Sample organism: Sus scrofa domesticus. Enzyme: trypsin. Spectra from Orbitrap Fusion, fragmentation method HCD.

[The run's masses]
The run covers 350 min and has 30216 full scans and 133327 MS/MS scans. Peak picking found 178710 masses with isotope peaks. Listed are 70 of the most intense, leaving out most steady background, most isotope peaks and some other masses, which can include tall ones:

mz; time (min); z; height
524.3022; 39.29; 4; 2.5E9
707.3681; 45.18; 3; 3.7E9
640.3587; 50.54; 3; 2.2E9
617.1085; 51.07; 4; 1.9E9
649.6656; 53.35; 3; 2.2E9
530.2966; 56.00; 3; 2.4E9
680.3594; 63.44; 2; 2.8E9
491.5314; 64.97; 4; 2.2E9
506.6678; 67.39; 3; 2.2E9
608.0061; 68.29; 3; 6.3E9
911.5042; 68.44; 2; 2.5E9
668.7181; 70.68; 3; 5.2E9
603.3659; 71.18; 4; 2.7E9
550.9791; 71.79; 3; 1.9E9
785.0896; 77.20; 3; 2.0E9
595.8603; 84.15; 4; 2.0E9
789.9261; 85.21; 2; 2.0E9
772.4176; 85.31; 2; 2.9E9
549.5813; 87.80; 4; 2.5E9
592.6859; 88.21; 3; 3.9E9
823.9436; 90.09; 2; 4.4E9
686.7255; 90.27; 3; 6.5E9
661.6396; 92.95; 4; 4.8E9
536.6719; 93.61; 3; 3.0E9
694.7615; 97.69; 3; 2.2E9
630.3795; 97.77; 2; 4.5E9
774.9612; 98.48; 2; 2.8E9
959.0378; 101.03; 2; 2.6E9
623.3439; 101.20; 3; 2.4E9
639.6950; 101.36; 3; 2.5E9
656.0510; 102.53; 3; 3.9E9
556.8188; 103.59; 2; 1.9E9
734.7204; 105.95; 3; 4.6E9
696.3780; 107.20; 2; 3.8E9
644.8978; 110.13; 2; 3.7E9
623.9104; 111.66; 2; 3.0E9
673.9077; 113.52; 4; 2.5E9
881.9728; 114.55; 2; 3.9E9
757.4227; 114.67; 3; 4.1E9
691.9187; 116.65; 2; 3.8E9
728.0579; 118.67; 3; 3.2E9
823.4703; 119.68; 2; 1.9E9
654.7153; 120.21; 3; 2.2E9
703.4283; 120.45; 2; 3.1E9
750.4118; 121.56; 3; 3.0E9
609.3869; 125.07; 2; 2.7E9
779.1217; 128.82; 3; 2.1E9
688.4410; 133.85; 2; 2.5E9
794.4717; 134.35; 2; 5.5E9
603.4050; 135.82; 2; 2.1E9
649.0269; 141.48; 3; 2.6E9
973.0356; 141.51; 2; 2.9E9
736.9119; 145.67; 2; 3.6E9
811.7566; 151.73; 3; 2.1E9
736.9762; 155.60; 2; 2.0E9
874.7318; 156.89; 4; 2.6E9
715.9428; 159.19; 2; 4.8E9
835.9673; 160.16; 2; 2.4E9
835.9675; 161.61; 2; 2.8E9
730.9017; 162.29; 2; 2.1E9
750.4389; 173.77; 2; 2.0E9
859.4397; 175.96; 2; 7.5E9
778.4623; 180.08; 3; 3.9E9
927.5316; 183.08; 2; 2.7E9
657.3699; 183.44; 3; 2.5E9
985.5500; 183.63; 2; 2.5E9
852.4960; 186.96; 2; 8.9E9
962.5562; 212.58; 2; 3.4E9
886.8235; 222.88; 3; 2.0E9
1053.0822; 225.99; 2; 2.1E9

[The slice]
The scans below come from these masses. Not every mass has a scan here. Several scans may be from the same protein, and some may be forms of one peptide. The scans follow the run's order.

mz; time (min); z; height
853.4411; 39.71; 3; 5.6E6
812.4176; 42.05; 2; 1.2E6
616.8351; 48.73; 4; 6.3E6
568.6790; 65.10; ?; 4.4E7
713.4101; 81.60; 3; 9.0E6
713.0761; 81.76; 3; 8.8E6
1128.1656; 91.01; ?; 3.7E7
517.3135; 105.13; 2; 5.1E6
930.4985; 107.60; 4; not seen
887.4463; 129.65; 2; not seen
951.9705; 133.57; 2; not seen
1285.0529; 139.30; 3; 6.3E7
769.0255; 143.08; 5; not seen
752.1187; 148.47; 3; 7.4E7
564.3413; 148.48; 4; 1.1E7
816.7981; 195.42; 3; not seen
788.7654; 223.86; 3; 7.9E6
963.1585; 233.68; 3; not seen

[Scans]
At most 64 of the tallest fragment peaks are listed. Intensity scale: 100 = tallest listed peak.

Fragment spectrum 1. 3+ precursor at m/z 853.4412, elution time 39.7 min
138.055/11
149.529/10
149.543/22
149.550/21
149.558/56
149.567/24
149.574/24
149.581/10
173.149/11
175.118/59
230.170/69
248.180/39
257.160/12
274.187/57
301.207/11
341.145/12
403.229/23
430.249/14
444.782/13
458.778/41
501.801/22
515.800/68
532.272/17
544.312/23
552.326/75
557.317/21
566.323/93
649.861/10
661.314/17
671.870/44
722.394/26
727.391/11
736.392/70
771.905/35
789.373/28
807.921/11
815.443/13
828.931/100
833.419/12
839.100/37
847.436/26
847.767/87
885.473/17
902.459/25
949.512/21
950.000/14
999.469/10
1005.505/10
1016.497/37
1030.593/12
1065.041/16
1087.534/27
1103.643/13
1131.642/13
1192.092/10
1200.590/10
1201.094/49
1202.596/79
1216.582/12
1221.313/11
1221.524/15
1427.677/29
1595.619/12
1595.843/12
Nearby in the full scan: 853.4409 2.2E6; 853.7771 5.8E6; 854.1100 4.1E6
Proposed peptide: [TMT6plex]-AEK[TMT6plex]ENTPNEANLQEEEVR [99%]
From: RNA-binding protein with multiple splicing isoform X3 (A0A480HZ78)
What each peak is: [(175.118, "y1"), (230.170, "cleaved tag"), (257.160, "y2-NH3"), (274.187, "y2"), (301.207, "b1"), (341.145, "PNE internal"), (403.229, "y3"), (430.249, "b2"), (458.778, "b4²⁺"), (515.800, "b5²⁺"), (532.272, "y4"), (557.317, "b6-H2O²⁺"), (566.323, "b6²⁺"), (661.314, "y5"), (671.870, "b8²⁺"), (727.391, "b9-H2O²⁺"), (736.392, "b9²⁺"), (771.905, "b10²⁺"), (789.373, "y6"), (828.931, "b11²⁺"), (847.436, "precursor-H2O³⁺"), (847.767, "precursor-NH3³⁺"), (885.473, "b12²⁺"), (902.459, "y7"), (949.512, "b13²⁺"), (999.469, "y8-NH3"), (1005.505, "b14-NH3²⁺"), (1016.497, "y8"), (1030.593, "b5"), (1065.041, "y16²⁺"), (1087.534, "y9"), (1103.643, "a6"), (1131.642, "b6"), (1216.582, "y10"), (1427.677, "y12")]

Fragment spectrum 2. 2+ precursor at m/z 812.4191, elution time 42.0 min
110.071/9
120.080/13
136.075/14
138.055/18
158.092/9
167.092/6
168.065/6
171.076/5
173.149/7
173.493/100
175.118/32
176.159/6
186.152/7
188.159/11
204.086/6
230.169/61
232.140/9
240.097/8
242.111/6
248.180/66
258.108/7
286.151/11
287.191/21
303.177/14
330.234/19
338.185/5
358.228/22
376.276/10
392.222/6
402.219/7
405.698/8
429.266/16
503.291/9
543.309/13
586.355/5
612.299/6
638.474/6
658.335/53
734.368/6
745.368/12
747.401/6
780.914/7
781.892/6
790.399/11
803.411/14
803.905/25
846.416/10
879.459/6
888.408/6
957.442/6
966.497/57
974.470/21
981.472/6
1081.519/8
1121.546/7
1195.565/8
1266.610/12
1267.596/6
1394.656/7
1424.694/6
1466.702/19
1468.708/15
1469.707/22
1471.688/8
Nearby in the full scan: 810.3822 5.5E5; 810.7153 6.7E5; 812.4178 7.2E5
Proposed peptide: [TMT6plex]-GAANDSTQFTVAGR [99%]
From: Supervillin (SVIL, A0A8D1RTJ4)
What each peak is: [(120.080, "imm. F"), (158.092, "y1-NH3"), (175.118, "y1"), (230.169, "cleaved tag"), (232.140, "y2"), (286.151, "y3-NH3"), (287.191, "b1"), (303.177, "y3"), (330.234, "a2"), (358.228, "b2"), (429.266, "b3"), (503.291, "y5"), (543.309, "b4"), (658.335, "b5"), (745.368, "b6"), (803.411, "precursor-H2O²⁺"), (803.905, "precursor-NH3²⁺"), (846.416, "b7"), (879.459, "y8"), (957.442, "b8-NH3"), (966.497, "y9"), (974.470, "b8"), (1081.519, "y10"), (1121.546, "b9"), (1195.565, "y11"), (1266.610, "y12")]

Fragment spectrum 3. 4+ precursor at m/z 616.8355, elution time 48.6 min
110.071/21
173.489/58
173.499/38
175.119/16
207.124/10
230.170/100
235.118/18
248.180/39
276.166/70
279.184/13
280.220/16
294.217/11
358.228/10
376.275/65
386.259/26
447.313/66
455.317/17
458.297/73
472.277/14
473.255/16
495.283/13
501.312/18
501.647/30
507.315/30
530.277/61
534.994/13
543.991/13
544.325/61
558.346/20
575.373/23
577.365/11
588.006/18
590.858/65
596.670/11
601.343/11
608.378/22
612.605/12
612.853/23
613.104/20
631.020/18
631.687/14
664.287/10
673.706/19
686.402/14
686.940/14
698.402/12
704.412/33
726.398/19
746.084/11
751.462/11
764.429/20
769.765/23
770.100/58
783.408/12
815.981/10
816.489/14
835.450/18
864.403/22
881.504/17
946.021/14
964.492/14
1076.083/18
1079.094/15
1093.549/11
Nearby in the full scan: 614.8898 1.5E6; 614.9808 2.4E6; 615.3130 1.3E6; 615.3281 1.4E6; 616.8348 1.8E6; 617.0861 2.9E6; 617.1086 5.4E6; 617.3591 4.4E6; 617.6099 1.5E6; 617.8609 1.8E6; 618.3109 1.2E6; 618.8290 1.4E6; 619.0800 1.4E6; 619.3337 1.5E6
Proposed peptide: [TMT6plex]-QDGPVPK[TMT6plex]PHSVSLSDADTR [99%]
From: Vesicle-associated membrane protein-associated protein A (VAPA, A0A5G2RB73)
What each peak is: [(110.071, "imm. H"), (175.119, "y1"), (230.170, "cleaved tag"), (276.166, "y2"), (358.228, "b1"), (472.277, "b9³⁺"), (473.255, "b2"), (530.277, "b3"), (590.858, "b7²⁺"), (664.287, "y6"), (698.402, "a5"), (726.398, "b5"), (864.403, "y8")]
Likely co-fragmented peptide: [TMT6plex]-K[TMT6plex]LAEK[TMT6plex]DEEMEQAK[TMT6plex] (4+, m/z 617.11): y1 376.275, y2 447.313, y3 575.373, y4 704.412, y5 835.450, y6 964.492

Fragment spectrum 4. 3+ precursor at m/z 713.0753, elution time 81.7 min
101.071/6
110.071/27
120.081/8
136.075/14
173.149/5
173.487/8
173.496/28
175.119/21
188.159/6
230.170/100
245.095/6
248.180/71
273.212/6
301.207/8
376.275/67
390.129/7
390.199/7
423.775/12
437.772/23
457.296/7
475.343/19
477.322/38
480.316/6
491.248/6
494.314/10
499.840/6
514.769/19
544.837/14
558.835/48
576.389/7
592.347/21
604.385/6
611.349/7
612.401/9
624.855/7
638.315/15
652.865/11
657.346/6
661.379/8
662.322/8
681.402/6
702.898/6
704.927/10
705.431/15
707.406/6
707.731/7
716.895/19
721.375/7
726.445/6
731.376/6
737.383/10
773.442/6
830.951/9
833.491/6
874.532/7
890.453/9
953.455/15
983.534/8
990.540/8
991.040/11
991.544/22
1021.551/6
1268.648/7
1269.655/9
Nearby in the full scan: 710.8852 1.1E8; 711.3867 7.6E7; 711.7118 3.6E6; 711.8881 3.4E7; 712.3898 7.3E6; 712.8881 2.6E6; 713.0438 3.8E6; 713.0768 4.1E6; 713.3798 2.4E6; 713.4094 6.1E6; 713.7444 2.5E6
Proposed peptide: [TMT6plex]-SK[TMT6plex]AELEMGQLDTK[TMT6plex] [99%]
From: Supervillin (SVIL, A0A8D1RTJ4)
What each peak is: [(101.071, "imm. Q"), (230.170, "cleaved tag"), (376.275, "y1"), (437.772, "b4²⁺"), (477.322, "y2"), (494.314, "b5²⁺"), (558.835, "b6²⁺"), (592.347, "y3"), (652.865, "b8²⁺"), (705.431, "y4"), (707.406, "precursor-NH3³⁺"), (716.895, "b9²⁺"), (773.442, "b10²⁺"), (830.951, "b11²⁺"), (833.491, "y5"), (874.532, "b4"), (1021.551, "y7")]
Likely co-fragmented peptide: [TMT6plex]-C[Carbamidomethyl]TFVTDTPM[Oxidation]LNHVK[TMT6plex] (3+, m/z 713.05): y2 475.343, b2 491.248, y3 612.401, b3 638.315, y4 726.445, b4 737.383, b6 953.455

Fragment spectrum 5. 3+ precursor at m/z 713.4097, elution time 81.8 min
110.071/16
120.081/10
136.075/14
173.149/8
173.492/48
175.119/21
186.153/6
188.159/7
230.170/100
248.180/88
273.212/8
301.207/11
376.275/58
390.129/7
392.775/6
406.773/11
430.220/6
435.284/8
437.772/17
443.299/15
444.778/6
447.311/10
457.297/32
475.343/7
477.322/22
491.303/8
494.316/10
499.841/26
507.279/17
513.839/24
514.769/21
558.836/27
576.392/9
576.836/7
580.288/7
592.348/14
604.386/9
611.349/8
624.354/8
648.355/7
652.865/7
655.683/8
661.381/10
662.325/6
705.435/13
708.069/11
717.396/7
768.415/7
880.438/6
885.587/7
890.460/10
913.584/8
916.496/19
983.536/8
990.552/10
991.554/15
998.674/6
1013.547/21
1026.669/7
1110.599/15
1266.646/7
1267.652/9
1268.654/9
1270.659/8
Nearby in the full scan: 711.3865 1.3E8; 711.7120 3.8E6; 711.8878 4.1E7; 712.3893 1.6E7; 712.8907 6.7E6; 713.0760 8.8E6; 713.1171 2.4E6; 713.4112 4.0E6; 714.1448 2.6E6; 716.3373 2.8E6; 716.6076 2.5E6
Proposed peptide: [TMT6plex]-SK[TMT6plex]AELEMGQLDTK[TMT6plex] isolated at M+1 [99%]
From: Supervillin (SVIL, A0A8D1RTJ4)
What each peak is: [(230.170, "cleaved tag"), (376.275, "y1"), (437.772, "b4²⁺"), (477.322, "y2"), (494.316, "b5²⁺"), (558.836, "b6²⁺"), (592.348, "y3"), (624.354, "b7²⁺"), (652.865, "b8²⁺"), (705.435, "y4")]

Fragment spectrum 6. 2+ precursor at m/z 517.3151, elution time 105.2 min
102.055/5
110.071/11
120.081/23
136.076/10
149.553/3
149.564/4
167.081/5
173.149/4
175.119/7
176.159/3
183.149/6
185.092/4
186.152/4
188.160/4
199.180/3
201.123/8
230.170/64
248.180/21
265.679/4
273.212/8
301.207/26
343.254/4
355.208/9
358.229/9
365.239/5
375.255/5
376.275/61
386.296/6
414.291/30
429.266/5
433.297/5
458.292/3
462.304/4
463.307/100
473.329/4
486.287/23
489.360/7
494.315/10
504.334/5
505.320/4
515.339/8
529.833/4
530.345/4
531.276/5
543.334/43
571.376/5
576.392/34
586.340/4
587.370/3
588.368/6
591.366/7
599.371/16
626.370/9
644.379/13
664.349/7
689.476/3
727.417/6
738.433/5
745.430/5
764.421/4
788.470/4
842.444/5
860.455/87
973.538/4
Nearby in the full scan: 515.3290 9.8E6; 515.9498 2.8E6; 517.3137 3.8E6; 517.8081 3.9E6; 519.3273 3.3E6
Proposed peptide: none found

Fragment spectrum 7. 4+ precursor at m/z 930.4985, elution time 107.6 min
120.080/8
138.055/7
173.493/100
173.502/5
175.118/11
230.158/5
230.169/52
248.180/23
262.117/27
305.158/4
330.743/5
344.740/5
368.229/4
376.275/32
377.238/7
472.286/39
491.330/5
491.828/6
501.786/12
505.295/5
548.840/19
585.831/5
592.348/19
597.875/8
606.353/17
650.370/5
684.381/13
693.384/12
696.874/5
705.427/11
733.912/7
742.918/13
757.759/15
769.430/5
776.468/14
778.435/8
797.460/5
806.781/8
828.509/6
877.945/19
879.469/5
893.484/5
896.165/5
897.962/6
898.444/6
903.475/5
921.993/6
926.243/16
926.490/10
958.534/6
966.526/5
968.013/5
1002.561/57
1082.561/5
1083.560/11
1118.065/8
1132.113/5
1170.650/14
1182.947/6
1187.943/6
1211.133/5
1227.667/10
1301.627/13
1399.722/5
Proposed peptide: [TMT6plex]-TK[TMT6plex]PPVDDSSVATEQK[TMT6plex]FPSSLENSDSPIR [99%]
From: Supervillin (SVIL, A0A8D1RTJ4)
What each peak is: [(120.080, "imm. F"), (175.118, "y1"), (230.169, "cleaved tag"), (344.740, "b2²⁺"), (368.229, "y3-NH3"), (472.286, "y4"), (491.330, "b5²⁺"), (491.828, "b5²⁺ isotope"), (548.840, "b6²⁺"), (606.353, "b7²⁺"), (684.381, "b9-H2O²⁺"), (693.384, "b9²⁺"), (733.912, "b10-H2O²⁺"), (742.918, "b10²⁺"), (757.759, "b15³⁺"), (769.430, "b11-H2O²⁺"), (778.435, "b11²⁺"), (806.781, "b16³⁺"), (893.484, "b13²⁺"), (903.475, "y14²⁺"), (926.243, "precursor-NH3⁴⁺"), (926.490, "precursor-NH3⁴⁺ isotope"), (1082.561, "y17²⁺"), (1118.065, "y18²⁺"), (1211.133, "y20²⁺"), (1301.627, "y12")]

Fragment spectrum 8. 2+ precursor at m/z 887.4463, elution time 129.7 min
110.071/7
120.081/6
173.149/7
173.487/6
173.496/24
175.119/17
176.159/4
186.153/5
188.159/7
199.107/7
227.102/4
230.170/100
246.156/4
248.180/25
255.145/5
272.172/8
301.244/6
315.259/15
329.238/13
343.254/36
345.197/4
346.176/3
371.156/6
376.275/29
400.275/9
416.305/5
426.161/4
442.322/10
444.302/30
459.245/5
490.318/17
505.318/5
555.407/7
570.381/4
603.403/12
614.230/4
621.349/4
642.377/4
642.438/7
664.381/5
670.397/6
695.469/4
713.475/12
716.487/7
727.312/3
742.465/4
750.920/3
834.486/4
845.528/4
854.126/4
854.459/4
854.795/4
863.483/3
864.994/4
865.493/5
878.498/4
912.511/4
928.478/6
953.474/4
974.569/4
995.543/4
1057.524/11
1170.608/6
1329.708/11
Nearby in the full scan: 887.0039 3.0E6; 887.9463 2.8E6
Proposed peptide: [TMT6plex]-DSSSSFLFSSEVPR [90%]
From: Supervillin (SVIL, A0A8D1RTJ4)
What each peak is: [(120.081, "imm. F"), (175.119, "y1"), (230.170, "cleaved tag"), (255.145, "y2-NH3"), (272.172, "y2"), (345.197, "b1"), (459.245, "y8-NH3²⁺"), (953.474, "b7")]
Likely co-fragmented peptide: [TMT6plex]-LTPEEEEILNK[TMT6plex] (2+, m/z 887.01): y1 376.275, b2 444.302, y2 490.318, y3 603.403, b4 670.397, y4 716.487, y5 845.528, b6 928.478, y6 974.569, b7 1057.524, b8 1170.608, y9 1329.708

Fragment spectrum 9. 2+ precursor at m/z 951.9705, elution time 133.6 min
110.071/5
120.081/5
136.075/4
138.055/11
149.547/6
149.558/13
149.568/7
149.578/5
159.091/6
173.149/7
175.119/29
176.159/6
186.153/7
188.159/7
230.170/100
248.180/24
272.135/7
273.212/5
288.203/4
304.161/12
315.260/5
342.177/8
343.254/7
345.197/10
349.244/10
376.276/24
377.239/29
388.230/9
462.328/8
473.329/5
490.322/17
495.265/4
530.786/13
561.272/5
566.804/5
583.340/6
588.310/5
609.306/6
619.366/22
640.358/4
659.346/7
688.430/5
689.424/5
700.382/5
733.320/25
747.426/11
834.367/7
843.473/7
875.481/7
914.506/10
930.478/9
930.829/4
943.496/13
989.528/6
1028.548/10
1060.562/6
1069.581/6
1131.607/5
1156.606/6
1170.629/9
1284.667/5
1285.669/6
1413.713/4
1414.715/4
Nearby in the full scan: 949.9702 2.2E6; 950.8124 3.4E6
Proposed peptide: [TMT6plex]-DSEGDTPSLINWPSR [90%]
From: Supervillin (SVIL, A0A8D1RTJ4)
What each peak is: [(159.091, "imm. W"), (175.119, "y1"), (230.170, "cleaved tag"), (342.177, "y3-NH3"), (345.197, "b1"), (561.272, "b3"), (733.320, "b5"), (834.367, "b6"), (1069.581, "y9"), (1170.629, "y10")]

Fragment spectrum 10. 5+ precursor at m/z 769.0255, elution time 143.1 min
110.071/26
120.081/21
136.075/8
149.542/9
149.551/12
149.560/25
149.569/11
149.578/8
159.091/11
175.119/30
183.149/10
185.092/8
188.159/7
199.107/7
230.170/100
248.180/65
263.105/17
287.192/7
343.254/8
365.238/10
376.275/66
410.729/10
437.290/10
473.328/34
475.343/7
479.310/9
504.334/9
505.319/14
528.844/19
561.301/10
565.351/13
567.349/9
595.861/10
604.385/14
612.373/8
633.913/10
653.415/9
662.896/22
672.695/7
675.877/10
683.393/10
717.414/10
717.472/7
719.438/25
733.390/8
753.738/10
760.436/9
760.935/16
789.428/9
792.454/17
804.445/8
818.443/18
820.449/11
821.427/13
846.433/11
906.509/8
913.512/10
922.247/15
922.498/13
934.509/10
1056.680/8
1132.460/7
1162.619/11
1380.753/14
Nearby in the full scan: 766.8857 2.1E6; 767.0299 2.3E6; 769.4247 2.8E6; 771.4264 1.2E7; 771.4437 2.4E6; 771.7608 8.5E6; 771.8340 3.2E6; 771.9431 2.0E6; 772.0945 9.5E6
Proposed peptide: [TMT6plex]-GTTPVSK[TMT6plex]PLEDIEARPDMQLESDLK[TMT6plex]LDR [90%]
From: Supervillin (SVIL, A0A8D1RTJ4)
What each peak is: [(175.119, "y1"), (230.170, "cleaved tag"), (287.192, "b1"), (437.290, "y5²⁺"), (565.351, "b7²⁺"), (672.695, "y15³⁺"), (717.414, "b16³⁺"), (792.454, "b11²⁺"), (846.433, "y12²⁺"), (913.512, "b13²⁺")]

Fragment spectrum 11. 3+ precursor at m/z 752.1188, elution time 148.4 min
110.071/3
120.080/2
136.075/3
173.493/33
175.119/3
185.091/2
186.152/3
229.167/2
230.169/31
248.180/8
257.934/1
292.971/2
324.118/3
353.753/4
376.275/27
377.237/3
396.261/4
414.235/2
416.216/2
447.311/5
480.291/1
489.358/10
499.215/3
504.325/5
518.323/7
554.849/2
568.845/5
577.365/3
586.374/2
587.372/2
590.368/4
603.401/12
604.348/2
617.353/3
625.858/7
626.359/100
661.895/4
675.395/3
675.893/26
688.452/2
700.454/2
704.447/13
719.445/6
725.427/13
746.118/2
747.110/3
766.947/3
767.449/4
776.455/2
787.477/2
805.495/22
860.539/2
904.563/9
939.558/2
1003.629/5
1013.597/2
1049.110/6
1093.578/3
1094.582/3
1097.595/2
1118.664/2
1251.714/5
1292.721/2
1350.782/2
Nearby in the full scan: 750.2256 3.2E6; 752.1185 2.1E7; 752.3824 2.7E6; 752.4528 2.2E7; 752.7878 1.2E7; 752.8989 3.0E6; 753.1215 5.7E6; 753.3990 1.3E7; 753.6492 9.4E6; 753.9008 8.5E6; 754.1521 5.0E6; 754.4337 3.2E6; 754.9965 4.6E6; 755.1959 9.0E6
Proposed peptide: [TMT6plex]-FK[TMT6plex]GPFTDVVTTNLK[TMT6plex] [99%]
From: Vesicle-associated membrane protein-associated protein A (VAPA, A0A5G2RB73)
What each peak is: [(120.080, "imm. F"), (230.169, "cleaved tag"), (376.275, "y1"), (377.237, "b1"), (396.261, "b3²⁺"), (416.216, "VTTN internal"), (489.358, "y2"), (518.323, "b5²⁺"), (568.845, "b6²⁺"), (586.374, "y3-NH3"), (603.401, "y3"), (617.353, "b7-H2O²⁺"), (626.359, "b7²⁺"), (675.893, "b8²⁺"), (704.447, "y4"), (725.427, "b9²⁺"), (746.118, "precursor-H2O³⁺"), (766.947, "b10-H2O²⁺"), (767.449, "b10-H2O²⁺ isotope"), (805.495, "y5"), (904.563, "y6"), (939.558, "y13²⁺"), (1003.629, "y7"), (1118.664, "y8"), (1251.714, "b7"), (1350.782, "b8")]

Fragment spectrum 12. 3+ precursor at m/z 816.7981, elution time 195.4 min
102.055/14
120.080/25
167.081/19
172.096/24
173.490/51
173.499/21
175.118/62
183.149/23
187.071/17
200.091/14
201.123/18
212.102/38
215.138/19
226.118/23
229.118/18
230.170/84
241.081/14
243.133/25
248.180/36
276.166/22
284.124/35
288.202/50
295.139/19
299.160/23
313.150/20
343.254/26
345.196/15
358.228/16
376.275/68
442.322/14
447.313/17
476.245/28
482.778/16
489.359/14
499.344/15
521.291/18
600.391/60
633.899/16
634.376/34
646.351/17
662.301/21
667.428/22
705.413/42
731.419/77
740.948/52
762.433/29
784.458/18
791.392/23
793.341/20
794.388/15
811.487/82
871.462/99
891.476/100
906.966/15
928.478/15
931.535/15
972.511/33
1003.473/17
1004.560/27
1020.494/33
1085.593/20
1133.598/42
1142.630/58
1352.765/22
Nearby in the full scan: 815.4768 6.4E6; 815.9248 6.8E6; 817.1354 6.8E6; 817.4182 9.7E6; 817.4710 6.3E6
Proposed peptide: [TMT6plex]-LVGTPNPSTPLPNTVPQFIAR [99%]
From: RNA-binding protein with multiple splicing isoform X3 (A0A480HZ78)
What each peak is: [(120.080, "imm. F"), (175.118, "y1"), (230.170, "cleaved tag"), (295.139, "TPN-H2O internal"), (313.150, "TPN internal"), (343.254, "b1"), (442.322, "b2"), (499.344, "b3"), (600.391, "b4"), (731.419, "y6"), (811.487, "b6"), (931.535, "y8"), (1142.630, "y10"), (1352.765, "y12")]
Likely co-fragmented peptide: [TMT6plex]-QYLAGELEVELTPQGTLAER (3+, m/z 816.10): b2 521.291, b3 634.376, y6 646.351, b4 705.413, b5 762.433, y8 871.462, b6 891.476, y9 972.511, b7 1004.560, y10 1085.593, b8 1133.598

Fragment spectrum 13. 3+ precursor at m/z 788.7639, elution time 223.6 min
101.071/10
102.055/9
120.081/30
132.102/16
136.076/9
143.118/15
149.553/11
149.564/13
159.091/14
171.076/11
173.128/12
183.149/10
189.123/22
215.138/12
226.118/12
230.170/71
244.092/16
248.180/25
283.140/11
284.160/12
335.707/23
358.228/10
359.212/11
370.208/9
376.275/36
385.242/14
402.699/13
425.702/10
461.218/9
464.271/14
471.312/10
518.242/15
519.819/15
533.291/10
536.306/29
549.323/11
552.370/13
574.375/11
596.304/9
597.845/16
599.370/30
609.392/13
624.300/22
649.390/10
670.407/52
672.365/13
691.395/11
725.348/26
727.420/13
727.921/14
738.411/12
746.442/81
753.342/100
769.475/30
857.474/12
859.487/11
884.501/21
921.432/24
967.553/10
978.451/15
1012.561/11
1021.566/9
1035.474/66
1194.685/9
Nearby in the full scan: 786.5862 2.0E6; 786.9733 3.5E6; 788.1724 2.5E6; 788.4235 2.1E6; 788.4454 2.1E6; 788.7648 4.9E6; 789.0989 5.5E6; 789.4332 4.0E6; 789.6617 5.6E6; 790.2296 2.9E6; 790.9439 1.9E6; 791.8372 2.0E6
Proposed peptide: [TMT6plex]-GALQAVDQMSLFQPLC[Carbamidomethyl]K[TMT6plex] [99%]
From: 2-hydroxyacyl-CoA lyase 2 (ILVBL, A0A5G2RCA6)
What each peak is: [(101.071, "imm. Q"), (120.081, "imm. F"), (230.170, "cleaved tag"), (358.228, "b2"), (376.275, "y1"), (471.312, "b3"), (536.306, "y2"), (599.370, "b4"), (649.390, "y3"), (670.407, "b5"), (746.442, "y4"), (769.475, "b6"), (857.474, "y5-NH3"), (884.501, "b7"), (1012.561, "b8"), (1021.566, "y6")]

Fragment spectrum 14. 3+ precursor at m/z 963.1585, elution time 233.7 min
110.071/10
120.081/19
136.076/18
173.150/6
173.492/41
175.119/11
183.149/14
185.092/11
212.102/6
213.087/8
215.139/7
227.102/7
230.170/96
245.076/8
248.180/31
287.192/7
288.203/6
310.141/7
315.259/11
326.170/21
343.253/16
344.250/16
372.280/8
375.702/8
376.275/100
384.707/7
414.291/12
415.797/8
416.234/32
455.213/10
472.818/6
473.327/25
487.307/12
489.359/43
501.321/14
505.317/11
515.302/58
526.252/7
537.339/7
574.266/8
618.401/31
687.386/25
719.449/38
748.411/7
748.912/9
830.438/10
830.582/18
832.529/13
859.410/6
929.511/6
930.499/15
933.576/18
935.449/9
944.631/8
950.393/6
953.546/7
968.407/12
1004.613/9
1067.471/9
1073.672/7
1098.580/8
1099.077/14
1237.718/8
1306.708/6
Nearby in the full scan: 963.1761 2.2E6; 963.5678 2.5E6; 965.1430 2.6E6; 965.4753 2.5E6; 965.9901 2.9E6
Proposed peptide: not identified

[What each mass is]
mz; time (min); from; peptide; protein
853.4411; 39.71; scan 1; [TMT6plex]-AEK[TMT6plex]ENTPNEANLQEEEVR; RNA-binding protein with multiple splicing isoform X3 (A0A480HZ78)
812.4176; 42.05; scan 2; [TMT6plex]-GAANDSTQFTVAGR; SVIL
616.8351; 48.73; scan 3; [TMT6plex]-QDGPVPK[TMT6plex]PHSVSLSDADTR; VAPA
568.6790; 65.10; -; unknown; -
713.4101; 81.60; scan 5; [TMT6plex]-SK[TMT6plex]AELEMGQLDTK[TMT6plex] isolated at M+1; SVIL
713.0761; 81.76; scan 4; [TMT6plex]-SK[TMT6plex]AELEMGQLDTK[TMT6plex]; SVIL
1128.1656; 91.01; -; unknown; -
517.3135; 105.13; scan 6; unknown; -
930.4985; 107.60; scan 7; [TMT6plex]-TK[TMT6plex]PPVDDSSVATEQK[TMT6plex]FPSSLENSDSPIR; SVIL
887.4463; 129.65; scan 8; [TMT6plex]-DSSSSFLFSSEVPR; SVIL
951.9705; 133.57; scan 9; [TMT6plex]-DSEGDTPSLINWPSR; SVIL
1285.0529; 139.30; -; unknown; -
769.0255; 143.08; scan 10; [TMT6plex]-GTTPVSK[TMT6plex]PLEDIEARPDMQLESDLK[TMT6plex]LDR; SVIL
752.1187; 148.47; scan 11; [TMT6plex]-FK[TMT6plex]GPFTDVVTTNLK[TMT6plex]; VAPA
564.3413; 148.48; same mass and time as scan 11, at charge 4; [TMT6plex]-FK[TMT6plex]GPFTDVVTTNLK[TMT6plex]; VAPA
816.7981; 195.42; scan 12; [TMT6plex]-LVGTPNPSTPLPNTVPQFIAR; RNA-binding protein with multiple splicing isoform X3 (A0A480HZ78)
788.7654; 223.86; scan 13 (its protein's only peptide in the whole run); [TMT6plex]-GALQAVDQMSLFQPLC[Carbamidomethyl]K[TMT6plex]; ILVBL (rests on one peptide)
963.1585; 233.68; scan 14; unknown; -

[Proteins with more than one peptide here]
- Scans 1 and 12: 2 peptides of RNA-binding protein with multiple splicing isoform X3 (A0A480HZ78). These scans cover residues 7-24 and 110-130 of its 248 residues.
- Scans 2, 4, 5, 7, 8, 9 and 10: 6 peptides of Supervillin (SVIL, A0A8D1RTJ4). These scans cover residues 285-298, 346-360, 620-632, 905-932, 1231-1244 and 1269-1296 of its 2242 residues.
- Scans 3 and 11: 2 peptides of Vesicle-associated membrane protein-associated protein A (VAPA, A0A5G2RB73). These scans cover residues 25-38 and 200-218 of its 303 residues.